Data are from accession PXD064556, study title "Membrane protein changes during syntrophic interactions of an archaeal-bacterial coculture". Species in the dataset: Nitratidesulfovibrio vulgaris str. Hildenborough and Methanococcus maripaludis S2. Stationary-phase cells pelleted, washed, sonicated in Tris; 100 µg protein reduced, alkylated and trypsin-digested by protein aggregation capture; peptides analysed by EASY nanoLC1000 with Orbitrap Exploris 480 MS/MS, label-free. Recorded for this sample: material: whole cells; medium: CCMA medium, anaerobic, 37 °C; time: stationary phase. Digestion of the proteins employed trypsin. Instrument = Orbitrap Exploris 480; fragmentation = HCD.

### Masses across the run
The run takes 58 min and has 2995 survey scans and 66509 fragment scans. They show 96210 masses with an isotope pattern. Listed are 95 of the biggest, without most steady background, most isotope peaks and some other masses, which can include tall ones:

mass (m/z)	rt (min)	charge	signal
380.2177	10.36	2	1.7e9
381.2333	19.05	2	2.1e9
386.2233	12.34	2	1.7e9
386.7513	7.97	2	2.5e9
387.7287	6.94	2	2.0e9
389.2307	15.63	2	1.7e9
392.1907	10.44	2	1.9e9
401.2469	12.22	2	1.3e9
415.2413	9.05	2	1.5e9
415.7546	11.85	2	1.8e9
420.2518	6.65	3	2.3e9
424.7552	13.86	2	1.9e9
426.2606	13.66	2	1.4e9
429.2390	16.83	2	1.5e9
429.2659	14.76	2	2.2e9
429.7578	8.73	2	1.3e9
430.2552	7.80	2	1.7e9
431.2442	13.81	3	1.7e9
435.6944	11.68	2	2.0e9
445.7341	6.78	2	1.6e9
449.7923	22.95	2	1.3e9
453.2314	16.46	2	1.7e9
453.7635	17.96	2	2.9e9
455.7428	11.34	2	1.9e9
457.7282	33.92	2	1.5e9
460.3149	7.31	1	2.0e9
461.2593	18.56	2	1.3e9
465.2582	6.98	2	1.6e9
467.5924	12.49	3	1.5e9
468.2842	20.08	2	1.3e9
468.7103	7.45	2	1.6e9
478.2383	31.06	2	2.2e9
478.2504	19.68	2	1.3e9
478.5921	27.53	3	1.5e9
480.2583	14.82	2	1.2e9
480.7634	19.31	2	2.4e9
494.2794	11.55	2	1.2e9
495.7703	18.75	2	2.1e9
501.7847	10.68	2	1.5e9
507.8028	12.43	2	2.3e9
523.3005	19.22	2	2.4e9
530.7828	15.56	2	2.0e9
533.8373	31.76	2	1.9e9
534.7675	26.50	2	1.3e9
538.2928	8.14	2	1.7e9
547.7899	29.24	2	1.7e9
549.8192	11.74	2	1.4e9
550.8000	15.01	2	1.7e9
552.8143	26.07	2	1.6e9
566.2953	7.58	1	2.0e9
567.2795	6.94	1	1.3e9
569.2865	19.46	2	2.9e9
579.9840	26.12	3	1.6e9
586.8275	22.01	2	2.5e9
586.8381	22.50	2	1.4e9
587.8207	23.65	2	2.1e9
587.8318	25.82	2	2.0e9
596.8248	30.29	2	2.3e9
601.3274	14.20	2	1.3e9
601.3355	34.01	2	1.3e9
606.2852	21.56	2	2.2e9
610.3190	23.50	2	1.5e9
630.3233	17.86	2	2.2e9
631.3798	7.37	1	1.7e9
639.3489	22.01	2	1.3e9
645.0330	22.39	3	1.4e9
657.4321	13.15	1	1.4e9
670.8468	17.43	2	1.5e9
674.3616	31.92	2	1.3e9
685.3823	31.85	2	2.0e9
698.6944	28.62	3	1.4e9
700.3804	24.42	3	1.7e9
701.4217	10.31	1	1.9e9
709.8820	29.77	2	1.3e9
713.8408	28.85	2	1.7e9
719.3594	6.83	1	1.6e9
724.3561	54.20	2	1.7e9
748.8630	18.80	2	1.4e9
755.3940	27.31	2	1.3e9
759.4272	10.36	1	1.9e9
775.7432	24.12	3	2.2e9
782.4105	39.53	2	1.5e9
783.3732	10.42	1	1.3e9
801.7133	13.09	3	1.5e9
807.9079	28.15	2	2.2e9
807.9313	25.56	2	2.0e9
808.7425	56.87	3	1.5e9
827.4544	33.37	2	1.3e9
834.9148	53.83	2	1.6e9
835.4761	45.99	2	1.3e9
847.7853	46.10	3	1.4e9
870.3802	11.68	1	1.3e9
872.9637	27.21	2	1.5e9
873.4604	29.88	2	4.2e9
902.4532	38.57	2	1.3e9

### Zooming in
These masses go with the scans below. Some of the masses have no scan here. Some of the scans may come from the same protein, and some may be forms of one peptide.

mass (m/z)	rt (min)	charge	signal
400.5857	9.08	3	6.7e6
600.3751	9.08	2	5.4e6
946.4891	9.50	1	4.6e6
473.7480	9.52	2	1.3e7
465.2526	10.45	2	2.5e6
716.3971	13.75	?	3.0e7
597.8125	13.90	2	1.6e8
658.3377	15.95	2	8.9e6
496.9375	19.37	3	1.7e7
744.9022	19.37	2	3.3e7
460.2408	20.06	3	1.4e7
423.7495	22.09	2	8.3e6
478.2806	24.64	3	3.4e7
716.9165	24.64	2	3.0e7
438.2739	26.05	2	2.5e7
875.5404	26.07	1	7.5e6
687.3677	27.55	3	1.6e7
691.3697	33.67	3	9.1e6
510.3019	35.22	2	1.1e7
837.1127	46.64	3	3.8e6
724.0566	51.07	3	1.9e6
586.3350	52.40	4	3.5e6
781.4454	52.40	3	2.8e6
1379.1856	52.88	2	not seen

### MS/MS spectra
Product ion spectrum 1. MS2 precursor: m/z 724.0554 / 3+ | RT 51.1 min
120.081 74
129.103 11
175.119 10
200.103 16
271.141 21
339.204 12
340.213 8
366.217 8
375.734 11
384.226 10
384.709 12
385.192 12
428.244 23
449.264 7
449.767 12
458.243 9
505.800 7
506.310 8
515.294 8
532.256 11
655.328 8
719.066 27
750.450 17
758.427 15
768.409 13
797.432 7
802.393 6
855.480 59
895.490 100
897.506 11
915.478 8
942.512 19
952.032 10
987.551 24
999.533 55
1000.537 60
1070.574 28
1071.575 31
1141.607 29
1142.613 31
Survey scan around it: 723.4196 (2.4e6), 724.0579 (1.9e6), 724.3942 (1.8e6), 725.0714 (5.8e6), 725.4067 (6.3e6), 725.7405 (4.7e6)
Match: unknown

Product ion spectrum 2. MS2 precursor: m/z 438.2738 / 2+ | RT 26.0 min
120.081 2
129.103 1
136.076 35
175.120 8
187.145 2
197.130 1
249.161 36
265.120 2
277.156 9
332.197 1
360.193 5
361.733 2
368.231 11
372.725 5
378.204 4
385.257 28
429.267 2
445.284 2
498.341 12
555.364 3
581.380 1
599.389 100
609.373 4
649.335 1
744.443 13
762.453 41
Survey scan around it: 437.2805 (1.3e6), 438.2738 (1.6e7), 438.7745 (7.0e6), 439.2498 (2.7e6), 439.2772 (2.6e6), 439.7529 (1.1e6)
Match: IYTIPLR (99%)
Assignments:
y5	599.389
y6	762.453
a2	249.161
imm Y	136.076
y3	385.257
y6-H2O	744.443
y4	498.341
y3-NH3	368.231
b2	277.156
y1	175.120
b3-H2O	360.193
y6-H2O²⁺	372.725
b3	378.204
precursor-H2O²⁺	429.267
internal-YT	265.120
y5-H2O	581.380

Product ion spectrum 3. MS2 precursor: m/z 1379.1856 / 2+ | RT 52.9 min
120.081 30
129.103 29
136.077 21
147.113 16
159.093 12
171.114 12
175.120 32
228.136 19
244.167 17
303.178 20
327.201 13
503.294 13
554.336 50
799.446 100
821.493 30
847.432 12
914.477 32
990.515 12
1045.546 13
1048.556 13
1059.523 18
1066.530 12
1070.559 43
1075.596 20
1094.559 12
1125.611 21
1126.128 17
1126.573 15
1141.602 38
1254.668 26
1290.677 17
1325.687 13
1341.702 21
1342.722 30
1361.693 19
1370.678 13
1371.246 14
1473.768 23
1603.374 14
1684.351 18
Match: INVYNMSYDALMSLAGVDPQATVQR via the M+1 peak (85%)
Assignments:
y7	799.446
y10	1070.559
y11	1141.602
y1	175.120
y8	914.477
y12	1254.668
imm Y	136.077
y13	1341.702
y2	303.178
b2	228.136
y4	503.294
b3	327.201

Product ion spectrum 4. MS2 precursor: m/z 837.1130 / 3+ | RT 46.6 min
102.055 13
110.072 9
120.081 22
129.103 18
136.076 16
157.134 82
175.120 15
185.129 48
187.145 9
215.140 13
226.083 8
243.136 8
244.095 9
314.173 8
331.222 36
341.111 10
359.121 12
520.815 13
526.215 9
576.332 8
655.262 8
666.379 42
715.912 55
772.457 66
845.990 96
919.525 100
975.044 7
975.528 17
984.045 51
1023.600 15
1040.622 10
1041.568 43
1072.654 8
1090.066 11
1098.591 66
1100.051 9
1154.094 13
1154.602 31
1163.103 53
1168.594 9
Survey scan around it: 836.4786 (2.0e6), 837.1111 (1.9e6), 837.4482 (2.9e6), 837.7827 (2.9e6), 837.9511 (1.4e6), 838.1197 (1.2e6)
Match: ALENDEFFLVYQPIVSVVDRR (99%)
Assignments:
y15²⁺	919.525
y14²⁺	845.990
a2	157.134
y13²⁺	772.457
y18²⁺	1098.591
y12²⁺	715.912
y19²⁺	1163.103
y16²⁺	984.045
b2	185.129
y17²⁺	1041.568
y11²⁺	666.379
y2	331.222
y19-H2O²⁺ 13C	1154.602
imm F	120.081
y16-NH3²⁺	975.528
imm Y	136.076
y1	175.120
y9-NH3	1023.600
imm E	102.055
y9²⁺	520.815
y19-H2O²⁺	1154.094
internal-LE-CO	215.140
internal-END	359.121
y18-NH3²⁺	1090.066
y9	1040.622
internal-END-H2O	341.111
internal-EN	244.095
b5-NH3	526.215
internal-EN-H2O	226.083
b6-NH3	655.262
b3	314.173
internal-LE	243.136
y10-NH3²⁺	576.332
y16-H2O²⁺	975.044

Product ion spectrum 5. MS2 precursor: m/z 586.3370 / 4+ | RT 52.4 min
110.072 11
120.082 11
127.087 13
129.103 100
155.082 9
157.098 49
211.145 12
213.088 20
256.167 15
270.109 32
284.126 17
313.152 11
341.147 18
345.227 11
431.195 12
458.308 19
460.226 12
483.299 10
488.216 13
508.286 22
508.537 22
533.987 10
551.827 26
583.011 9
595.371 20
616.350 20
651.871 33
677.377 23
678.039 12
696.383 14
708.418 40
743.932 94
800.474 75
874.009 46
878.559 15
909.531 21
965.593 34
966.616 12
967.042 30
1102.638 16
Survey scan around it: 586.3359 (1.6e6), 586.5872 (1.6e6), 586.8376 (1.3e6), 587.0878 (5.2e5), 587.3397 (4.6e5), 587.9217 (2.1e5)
Match: GVVGPDAFIALAEHSGLIHLLGR (99%)
Assignments:
a2	129.103
y14²⁺	743.932
y15²⁺	800.474
b2	157.098
y16²⁺	874.009
y13²⁺	708.418
y9	965.593
y12²⁺	651.871
internal-GPD	270.109
y18²⁺	967.042
y10²⁺	551.827
y19³⁺	677.377
y17²⁺	909.531
y5	595.371
y11²⁺	616.350
internal-PD	213.088
y4	458.308
internal-GPDA	341.147
internal-PDA	284.126
y10	1102.638
b3	256.167
y8	878.559
y20³⁺	696.383
internal-GP-CO	127.087
internal-PDAF	431.195
imm H	110.072
imm F	120.082
y3	345.227
y9²⁺	483.299
y15³⁺	533.987
internal-GP	155.082
y16³⁺	583.011

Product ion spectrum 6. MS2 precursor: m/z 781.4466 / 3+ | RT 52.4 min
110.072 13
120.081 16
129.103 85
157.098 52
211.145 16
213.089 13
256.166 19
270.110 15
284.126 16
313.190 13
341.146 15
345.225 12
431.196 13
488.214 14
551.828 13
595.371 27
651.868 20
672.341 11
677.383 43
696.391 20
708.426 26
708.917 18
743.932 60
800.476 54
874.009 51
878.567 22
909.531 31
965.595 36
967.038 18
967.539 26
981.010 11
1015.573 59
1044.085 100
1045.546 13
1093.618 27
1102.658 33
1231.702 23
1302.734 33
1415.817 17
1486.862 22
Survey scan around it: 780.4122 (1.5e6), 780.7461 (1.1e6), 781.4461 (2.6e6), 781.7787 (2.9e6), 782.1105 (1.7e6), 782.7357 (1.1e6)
Same neutral mass as scan 5, in a different charge state and at about the same time. Shared peaks include that scan's y12²⁺, y13²⁺, y14²⁺, y15²⁺, y16²⁺, y17²⁺, y18²⁺ and y20³⁺.
Match: GVVGPDAFIALAEHSGLIHLLGR (99%)
Assignments:
y20²⁺	1044.085
a2	129.103
y14²⁺	743.932
y19²⁺	1015.573
y15²⁺	800.476
b2	157.098
y16²⁺	874.009
y9	965.595
y12	1302.734
y10	1102.658
y17²⁺	909.531
y21²⁺	1093.618
y5	595.371
y13²⁺	708.426
y18²⁺ 13C	967.539
y11	1231.702
y8	878.567
y14	1486.862
y20³⁺	696.391
y12²⁺	651.868
b3	256.166
y18²⁺	967.038
y13	1415.817
internal-PDA	284.126
imm F	120.081
internal-GPD	270.110
internal-GPDA	341.146
b4	313.190
imm H	110.072
internal-PD	213.089
internal-PDAF	431.196
y10²⁺	551.828
y3	345.225

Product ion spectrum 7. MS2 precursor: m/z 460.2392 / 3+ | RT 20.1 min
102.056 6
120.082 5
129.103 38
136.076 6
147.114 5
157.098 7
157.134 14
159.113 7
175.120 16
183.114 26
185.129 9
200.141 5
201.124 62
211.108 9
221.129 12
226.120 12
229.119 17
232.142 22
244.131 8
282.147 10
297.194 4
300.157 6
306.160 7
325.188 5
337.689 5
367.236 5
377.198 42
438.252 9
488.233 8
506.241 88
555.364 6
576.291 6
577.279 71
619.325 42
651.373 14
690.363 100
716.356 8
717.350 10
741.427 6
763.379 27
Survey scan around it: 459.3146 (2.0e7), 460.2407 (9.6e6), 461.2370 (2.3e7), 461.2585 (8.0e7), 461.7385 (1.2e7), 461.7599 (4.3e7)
Match: NLTDGHGEPLGIR (75%)
Assignments:
y1	175.120
b2-NH3	211.108
y5	555.364
y11²⁺	576.291
y7	741.427
imm E	102.056
a2	200.141
Another precursor seems to contribute: EVALEAMR [z=2] - b2 229.119, b3 300.157, y2 306.160, y3 377.198, y4 506.241, y5 619.325, y6 690.363

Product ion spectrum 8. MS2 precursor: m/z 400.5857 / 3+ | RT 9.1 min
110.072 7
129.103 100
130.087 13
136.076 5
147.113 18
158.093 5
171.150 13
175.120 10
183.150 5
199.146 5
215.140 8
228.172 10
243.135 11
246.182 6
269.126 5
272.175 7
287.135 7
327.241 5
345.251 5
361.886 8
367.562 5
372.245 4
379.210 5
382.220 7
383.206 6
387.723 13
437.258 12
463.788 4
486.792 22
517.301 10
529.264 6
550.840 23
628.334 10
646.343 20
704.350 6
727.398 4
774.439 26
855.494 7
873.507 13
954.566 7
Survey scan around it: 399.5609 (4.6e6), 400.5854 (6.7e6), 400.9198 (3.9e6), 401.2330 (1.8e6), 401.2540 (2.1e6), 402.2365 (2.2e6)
Match: VKVVKEGDVVK (99%)
Assignments:
y1-H2O	129.103
y7	774.439
y10²⁺	550.840
y9²⁺	486.792
y6	646.343
y1	147.113
internal-VV-CO	171.150
y8	873.507
y1-NH3	130.087
y7²⁺	387.723
y8²⁺	437.258
y6-H2O	628.334
y5	517.301
b2	228.172
b8	855.494
b9	954.566
y2	246.182
b3	327.241
y3	345.251
internal-VV	199.146
y10³⁺	367.562
y7-NH3²⁺	379.210

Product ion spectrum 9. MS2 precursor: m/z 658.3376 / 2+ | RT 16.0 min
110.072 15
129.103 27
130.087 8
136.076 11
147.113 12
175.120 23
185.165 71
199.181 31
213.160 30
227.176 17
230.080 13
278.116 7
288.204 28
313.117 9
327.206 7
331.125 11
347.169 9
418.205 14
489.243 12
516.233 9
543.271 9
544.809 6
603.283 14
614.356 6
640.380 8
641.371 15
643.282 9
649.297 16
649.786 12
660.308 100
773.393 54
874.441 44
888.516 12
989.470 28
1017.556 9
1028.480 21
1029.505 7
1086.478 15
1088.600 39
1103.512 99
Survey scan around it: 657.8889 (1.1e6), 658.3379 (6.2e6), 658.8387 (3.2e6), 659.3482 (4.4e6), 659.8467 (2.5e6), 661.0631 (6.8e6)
Match: LVNDTLGNAAGDR (99%)
Assignments:
y7	660.308
y11	1103.512
a2	185.165
y8	773.393
y9	874.441
b2	213.160
y10	989.470
y1	175.120
y11-NH3	1086.478
y4	418.205
y6	603.283
internal-ND	230.080
y5	489.243
internal-NDT	331.125
y3	347.169
y7-NH3	643.282
internal-NDT-H2O	313.117
b3	327.206

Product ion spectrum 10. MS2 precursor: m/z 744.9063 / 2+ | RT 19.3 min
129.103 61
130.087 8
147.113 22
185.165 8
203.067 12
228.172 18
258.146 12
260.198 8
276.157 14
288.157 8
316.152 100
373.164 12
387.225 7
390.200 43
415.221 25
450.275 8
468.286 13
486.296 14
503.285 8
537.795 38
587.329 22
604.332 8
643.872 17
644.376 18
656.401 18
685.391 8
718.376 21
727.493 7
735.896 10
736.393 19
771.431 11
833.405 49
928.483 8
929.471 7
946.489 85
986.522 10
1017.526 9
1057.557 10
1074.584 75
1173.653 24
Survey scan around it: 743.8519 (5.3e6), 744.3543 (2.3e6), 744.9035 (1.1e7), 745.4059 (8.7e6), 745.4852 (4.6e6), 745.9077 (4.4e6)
Match: SDIVKLDNTINEK (99%)
Assignments:
b3	316.152
y8	946.489
y9	1074.584
y1-H2O	129.103
y7	833.405
y3	390.200
y9²⁺	537.795
b4	415.221
y10	1173.653
y1	147.113
y10²⁺	587.329
y6	718.376
precursor-NH3²⁺	736.393
b6	656.401
internal-VK	228.172
y11²⁺ 13C	644.376
y11²⁺	643.872
y2	276.157
y2-H2O	258.146
b2	203.067
b7	771.431
precursor-H2O²⁺	735.896
y9-NH3	1057.557
b9	986.522
y8-H2O	928.483
a3	288.157
y1-NH3	130.087
y4	503.285
y5	604.332
a4	387.225

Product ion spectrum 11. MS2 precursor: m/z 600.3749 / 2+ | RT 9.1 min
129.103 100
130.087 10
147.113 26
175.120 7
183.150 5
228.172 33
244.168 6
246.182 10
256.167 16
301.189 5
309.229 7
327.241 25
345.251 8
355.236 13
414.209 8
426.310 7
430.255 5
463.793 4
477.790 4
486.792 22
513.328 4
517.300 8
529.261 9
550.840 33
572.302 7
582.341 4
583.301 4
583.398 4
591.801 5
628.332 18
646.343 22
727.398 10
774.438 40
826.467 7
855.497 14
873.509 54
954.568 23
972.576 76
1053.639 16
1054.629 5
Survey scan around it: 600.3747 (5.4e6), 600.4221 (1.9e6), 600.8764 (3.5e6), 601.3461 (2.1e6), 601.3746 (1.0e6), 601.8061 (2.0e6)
The same neutral mass as scan 8, in a different charge state and at about the same time. Shared peaks include that scan's y2, y3, y5, y6, y7, y8, y9²⁺ and y10²⁺.
Match: VKVVKEGDVVK (99%)
Assignments:
y1-H2O	129.103
y9	972.576
y8	873.509
y7	774.438
y10²⁺	550.840
b2	228.172
y1	147.113
b3	327.241
b9	954.568
y6	646.343
y9²⁺	486.792
y6-H2O	628.332
b10	1053.639
b8	855.497
y1-NH3	130.087
y2	246.182
y3	345.251
y5	517.300
b4	426.310
b3-H2O	309.229
b9²⁺	477.790

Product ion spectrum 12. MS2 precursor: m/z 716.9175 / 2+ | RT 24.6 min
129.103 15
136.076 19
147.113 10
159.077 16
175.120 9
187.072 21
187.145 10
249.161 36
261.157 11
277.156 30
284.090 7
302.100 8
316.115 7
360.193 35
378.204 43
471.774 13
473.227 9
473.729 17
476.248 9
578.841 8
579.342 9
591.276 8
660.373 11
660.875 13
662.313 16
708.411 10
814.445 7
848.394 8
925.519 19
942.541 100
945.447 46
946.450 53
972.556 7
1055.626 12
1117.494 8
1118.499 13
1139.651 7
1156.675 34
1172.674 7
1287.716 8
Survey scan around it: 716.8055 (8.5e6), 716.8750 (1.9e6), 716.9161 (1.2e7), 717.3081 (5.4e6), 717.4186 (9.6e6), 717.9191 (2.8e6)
Compared with scan 2, this peptide measures about 557.29 Da heavier. Recurring here: that scan's b2 and b3. Moved by the same mass: scan 2's y3 to 942.541 (y8 here), y4 to 1055.626 (y9 here), y5 to 1156.675 (y10 here).
Match: IYTIPLRDVTNK (99%)
Assignments:
y8	942.541
b3	378.204
a2	249.161
b3-H2O	360.193
y10	1156.675
b2	277.156
y8-NH3	925.519
imm Y	136.076
y1-H2O	129.103
y11²⁺ 13C	660.875
y8²⁺	471.774
y9	1055.626
y11²⁺	660.373
y2	261.157
y1	147.113
y10²⁺ 13C	579.342
y10²⁺	578.841
b8	972.556
y10-NH3	1139.651
b10	1172.674
Another precursor seems to contribute: DAEGDPWADATER [z=2] - y1 175.120, b2 187.072, b3 316.115, y4 476.248, y5 591.276, y6 662.313, y7 848.394, y8 945.447, y10 1117.494

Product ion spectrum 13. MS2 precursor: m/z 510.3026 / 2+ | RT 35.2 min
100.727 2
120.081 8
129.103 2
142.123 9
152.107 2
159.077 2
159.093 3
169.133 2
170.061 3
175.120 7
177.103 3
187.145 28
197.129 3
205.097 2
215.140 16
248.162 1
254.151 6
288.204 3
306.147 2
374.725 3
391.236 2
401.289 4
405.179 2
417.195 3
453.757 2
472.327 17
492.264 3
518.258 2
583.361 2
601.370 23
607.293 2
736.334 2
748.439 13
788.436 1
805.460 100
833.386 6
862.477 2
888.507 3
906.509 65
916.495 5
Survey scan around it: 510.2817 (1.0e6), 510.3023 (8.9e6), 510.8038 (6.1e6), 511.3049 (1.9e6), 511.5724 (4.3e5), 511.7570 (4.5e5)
Match: ITGFEALLR (99%)
Assignments:
y7	805.460
y8	906.509
a2	187.145
y5	601.370
y4	472.327
b2	215.140
y6	748.439
imm F	120.081
y1	175.120
b3-H2O	254.151
y3	401.289
b2-H2O	197.129
internal-GF-CO	177.103
y2	288.204
y6²⁺	374.725
internal-GFEA	405.179
y5-H2O	583.361
y8²⁺	453.757
internal-TG	159.077
internal-GF	205.097
internal-TGF	306.147
y7-NH3	788.436

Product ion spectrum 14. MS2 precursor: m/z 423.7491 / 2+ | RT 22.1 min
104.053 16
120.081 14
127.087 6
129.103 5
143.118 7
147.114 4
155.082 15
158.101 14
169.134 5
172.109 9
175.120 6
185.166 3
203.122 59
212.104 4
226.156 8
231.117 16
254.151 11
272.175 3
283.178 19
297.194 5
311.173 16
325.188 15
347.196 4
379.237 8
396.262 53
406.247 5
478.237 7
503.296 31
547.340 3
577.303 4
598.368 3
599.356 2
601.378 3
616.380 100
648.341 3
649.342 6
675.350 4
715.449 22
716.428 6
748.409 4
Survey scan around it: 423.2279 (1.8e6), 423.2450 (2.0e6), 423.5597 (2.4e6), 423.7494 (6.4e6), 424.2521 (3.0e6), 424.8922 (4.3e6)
Match: MVLSQLR (99%)
Assignments:
y5	616.380
a2	203.122
y4	503.296
y6	715.449
b2	231.117
imm M	104.053
y1	175.120
y5-H2O	598.368
y5-NH3	599.356

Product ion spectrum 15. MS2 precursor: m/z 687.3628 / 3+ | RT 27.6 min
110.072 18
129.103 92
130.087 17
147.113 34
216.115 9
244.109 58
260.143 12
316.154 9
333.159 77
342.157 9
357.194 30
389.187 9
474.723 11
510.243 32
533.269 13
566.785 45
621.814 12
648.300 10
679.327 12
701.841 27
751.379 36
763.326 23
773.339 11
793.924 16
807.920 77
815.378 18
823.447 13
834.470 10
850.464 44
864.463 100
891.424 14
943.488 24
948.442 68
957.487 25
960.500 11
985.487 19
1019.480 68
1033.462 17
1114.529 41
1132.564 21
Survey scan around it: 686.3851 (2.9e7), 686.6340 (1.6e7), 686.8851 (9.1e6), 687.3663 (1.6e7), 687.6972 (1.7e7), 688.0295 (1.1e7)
Match: not identified

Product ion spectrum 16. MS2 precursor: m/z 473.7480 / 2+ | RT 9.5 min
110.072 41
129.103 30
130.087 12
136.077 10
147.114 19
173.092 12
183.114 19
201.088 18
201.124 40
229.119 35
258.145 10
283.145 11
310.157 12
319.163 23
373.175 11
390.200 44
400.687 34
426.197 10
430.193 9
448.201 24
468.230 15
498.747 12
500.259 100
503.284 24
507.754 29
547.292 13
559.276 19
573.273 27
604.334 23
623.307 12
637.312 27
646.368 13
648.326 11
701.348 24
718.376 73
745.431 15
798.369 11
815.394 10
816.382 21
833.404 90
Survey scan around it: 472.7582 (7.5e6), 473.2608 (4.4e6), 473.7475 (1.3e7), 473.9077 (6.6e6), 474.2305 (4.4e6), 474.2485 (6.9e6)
Compared with scan 10, the neutral mass is about 542.32 Da lighter. Recurring here: that scan's y1, y3, y4, y5, y6 and y7. Moved by the same mass: scan 10's b7 to 229.119 (b2 here).
Match: LDNTINEK (99%)
Assignments:
y7	833.404
y6	718.376
y3	390.200
a2	201.124
b2	229.119
y1-H2O	129.103
y4	503.284
y6-NH3	701.348
y5	604.334
y7-NH3	816.382
y1	147.114
y1-NH3	130.087
y3-NH3	373.175
b4-H2O	426.197
y7-H2O	815.394
y2-H2O	258.145

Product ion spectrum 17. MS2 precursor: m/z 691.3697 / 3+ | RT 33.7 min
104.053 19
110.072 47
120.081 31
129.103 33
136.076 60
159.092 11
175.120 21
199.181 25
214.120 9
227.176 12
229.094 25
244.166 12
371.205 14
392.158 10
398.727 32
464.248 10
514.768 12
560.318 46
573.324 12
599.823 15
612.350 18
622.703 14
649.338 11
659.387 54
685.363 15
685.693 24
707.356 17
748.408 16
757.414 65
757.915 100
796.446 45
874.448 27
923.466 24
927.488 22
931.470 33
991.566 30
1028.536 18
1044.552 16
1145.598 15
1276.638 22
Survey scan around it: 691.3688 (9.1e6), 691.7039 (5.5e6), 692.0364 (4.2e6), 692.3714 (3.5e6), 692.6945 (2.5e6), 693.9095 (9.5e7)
Match: RVDQLFDGLTMHVNLSAR (99%)
Assignments:
y6	659.387
imm H	110.072
y5	560.318
y7	796.446
b8	931.470
y7²⁺	398.727
imm F	120.081
b7	874.448
precursor-NH3³⁺	685.693
b11	1276.638
y8	927.488
y1	175.120
imm M	104.053
b5	612.350
y9	1028.536
b12²⁺	707.356
b9	1044.552
b10	1145.598
y11²⁺	599.823
precursor-H2O³⁺	685.363
b3	371.205
y9²⁺	514.768
y8²⁺	464.248
internal-VN	214.120

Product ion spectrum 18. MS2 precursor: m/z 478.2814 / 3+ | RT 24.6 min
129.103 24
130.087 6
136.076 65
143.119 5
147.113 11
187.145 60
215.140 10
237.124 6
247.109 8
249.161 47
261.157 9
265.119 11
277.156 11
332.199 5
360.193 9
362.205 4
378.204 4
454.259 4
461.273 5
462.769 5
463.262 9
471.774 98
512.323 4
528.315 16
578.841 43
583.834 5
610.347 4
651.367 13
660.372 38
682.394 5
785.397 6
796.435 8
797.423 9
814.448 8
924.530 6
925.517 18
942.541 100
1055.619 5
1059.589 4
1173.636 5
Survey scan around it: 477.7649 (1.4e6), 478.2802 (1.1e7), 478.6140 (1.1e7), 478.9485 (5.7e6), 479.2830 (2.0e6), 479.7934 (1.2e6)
The same neutral mass as scan 12, at another charge and at about the same time. Recurring here: scan 12's b3, y1, y2, y8, y8²⁺, y9, y10²⁺ and y11²⁺.
Match: IYTIPLRDVTNK (99%)
Assignments:
y8	942.541
y8²⁺	471.774
imm Y	136.076
internal-TI-CO	187.145
a2	249.161
y10²⁺	578.841
y11²⁺	660.372
y1-H2O	129.103
y8-NH3	925.517
y9²⁺	528.315
y11-H2O²⁺	651.367
internal-YT	265.119
b2	277.156
y1	147.113
internal-TI	215.140
y8-NH3²⁺	463.262
b3-H2O	360.193
y2	261.157
internal-YT-H2O	247.109
y8-H2O	924.530
internal-YT-CO	237.124
y1-NH3	130.087
y4	461.273
y9	1055.619
y8-H2O²⁺	462.769
internal-PLRDVT	682.394
b3	378.204
y3	362.205

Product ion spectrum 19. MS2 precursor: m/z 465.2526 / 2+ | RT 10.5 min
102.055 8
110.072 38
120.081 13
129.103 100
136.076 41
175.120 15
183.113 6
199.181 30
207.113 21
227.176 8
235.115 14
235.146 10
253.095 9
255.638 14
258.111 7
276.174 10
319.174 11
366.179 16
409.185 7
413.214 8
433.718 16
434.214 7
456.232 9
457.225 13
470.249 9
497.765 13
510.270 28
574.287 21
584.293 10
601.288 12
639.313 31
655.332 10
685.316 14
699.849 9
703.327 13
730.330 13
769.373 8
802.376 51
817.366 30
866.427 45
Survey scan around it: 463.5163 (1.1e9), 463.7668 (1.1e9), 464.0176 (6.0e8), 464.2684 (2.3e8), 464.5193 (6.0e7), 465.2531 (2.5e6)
Match: LIEPSDQK (90%)
Assignments:
y1-H2O	129.103
a2	199.181
y5	574.287
y6-H2O	685.316
y6	703.327
b6	655.332
b2	227.176
imm E	102.055

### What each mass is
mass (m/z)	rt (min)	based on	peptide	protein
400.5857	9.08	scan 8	VKVVKEGDVVK	rpl31e
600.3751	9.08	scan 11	VKVVKEGDVVK	rpl31e
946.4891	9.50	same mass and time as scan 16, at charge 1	LDNTINEK	rpl31e
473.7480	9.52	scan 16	LDNTINEK	rpl31e
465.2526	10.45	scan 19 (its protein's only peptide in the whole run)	LIEPSDQK	Uncharacterized protein (Q6LXT3) (rests on one peptide)
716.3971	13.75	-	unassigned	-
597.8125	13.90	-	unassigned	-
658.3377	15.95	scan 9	LVNDTLGNAAGDR	Sensory box/GGDEF domain/EAL domain protein (Q726P2)
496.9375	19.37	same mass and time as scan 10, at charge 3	SDIVKLDNTINEK	rpl31e
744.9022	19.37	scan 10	SDIVKLDNTINEK	rpl31e
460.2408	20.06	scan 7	NLTDGHGEPLGIR (uncertain)	Sensory box/GGDEF domain/EAL domain protein (Q726P2), if the peptide is right
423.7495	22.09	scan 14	MVLSQLR	Sensory box/GGDEF domain/EAL domain protein (Q726P2)
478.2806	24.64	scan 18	IYTIPLRDVTNK	rpl31e
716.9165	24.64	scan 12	IYTIPLRDVTNK	rpl31e
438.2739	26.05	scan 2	IYTIPLR	rpl31e
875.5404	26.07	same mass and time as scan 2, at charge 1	IYTIPLR	rpl31e
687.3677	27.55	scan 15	unassigned	-
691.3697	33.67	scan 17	RVDQLFDGLTMHVNLSAR	Sensory box/GGDEF domain/EAL domain protein (Q726P2)
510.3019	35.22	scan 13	ITGFEALLR	Sensory box/GGDEF domain/EAL domain protein (Q726P2)
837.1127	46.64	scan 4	ALENDEFFLVYQPIVSVVDRR	Sensory box/GGDEF domain/EAL domain protein (Q726P2)
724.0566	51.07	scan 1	unassigned	-
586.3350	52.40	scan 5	GVVGPDAFIALAEHSGLIHLLGR	Sensory box/GGDEF domain/EAL domain protein (Q726P2)
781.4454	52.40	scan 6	GVVGPDAFIALAEHSGLIHLLGR	Sensory box/GGDEF domain/EAL domain protein (Q726P2)
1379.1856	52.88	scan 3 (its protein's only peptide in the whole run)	INVYNMSYDALMSLAGVDPQATVQR via the M+1 peak	Uncharacterized protein (Q6LXT3) (rests on one peptide)

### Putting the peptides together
- Scans 2, 8, 10, 11, 12, 16 and 18: 5 peptides of Large ribosomal subunit protein eL31 (rpl31e, Q6M155, Methanococcus maripaludis). These scans cover residues 6-17, 41-53 and 68-78 of its 83 residues.
- Scans 3 and 19: 2 peptides of Uncharacterized protein (MMP1264, Q6LXT3, Methanococcus maripaludis). These scans cover residues 200-224 and 410-417 of its 497 residues.
- Scans 4, 5, 6, 9, 13, 14 and 17: 6 peptides of Sensory box/GGDEF domain/EAL domain protein (DVU_3064, Q726P2, Nitratidesulfovibrio vulgaris). These scans cover residues 142-148, 196-208, 332-361, 368-390 and 405-422 of its 576 residues. Scan 7 may belong here too.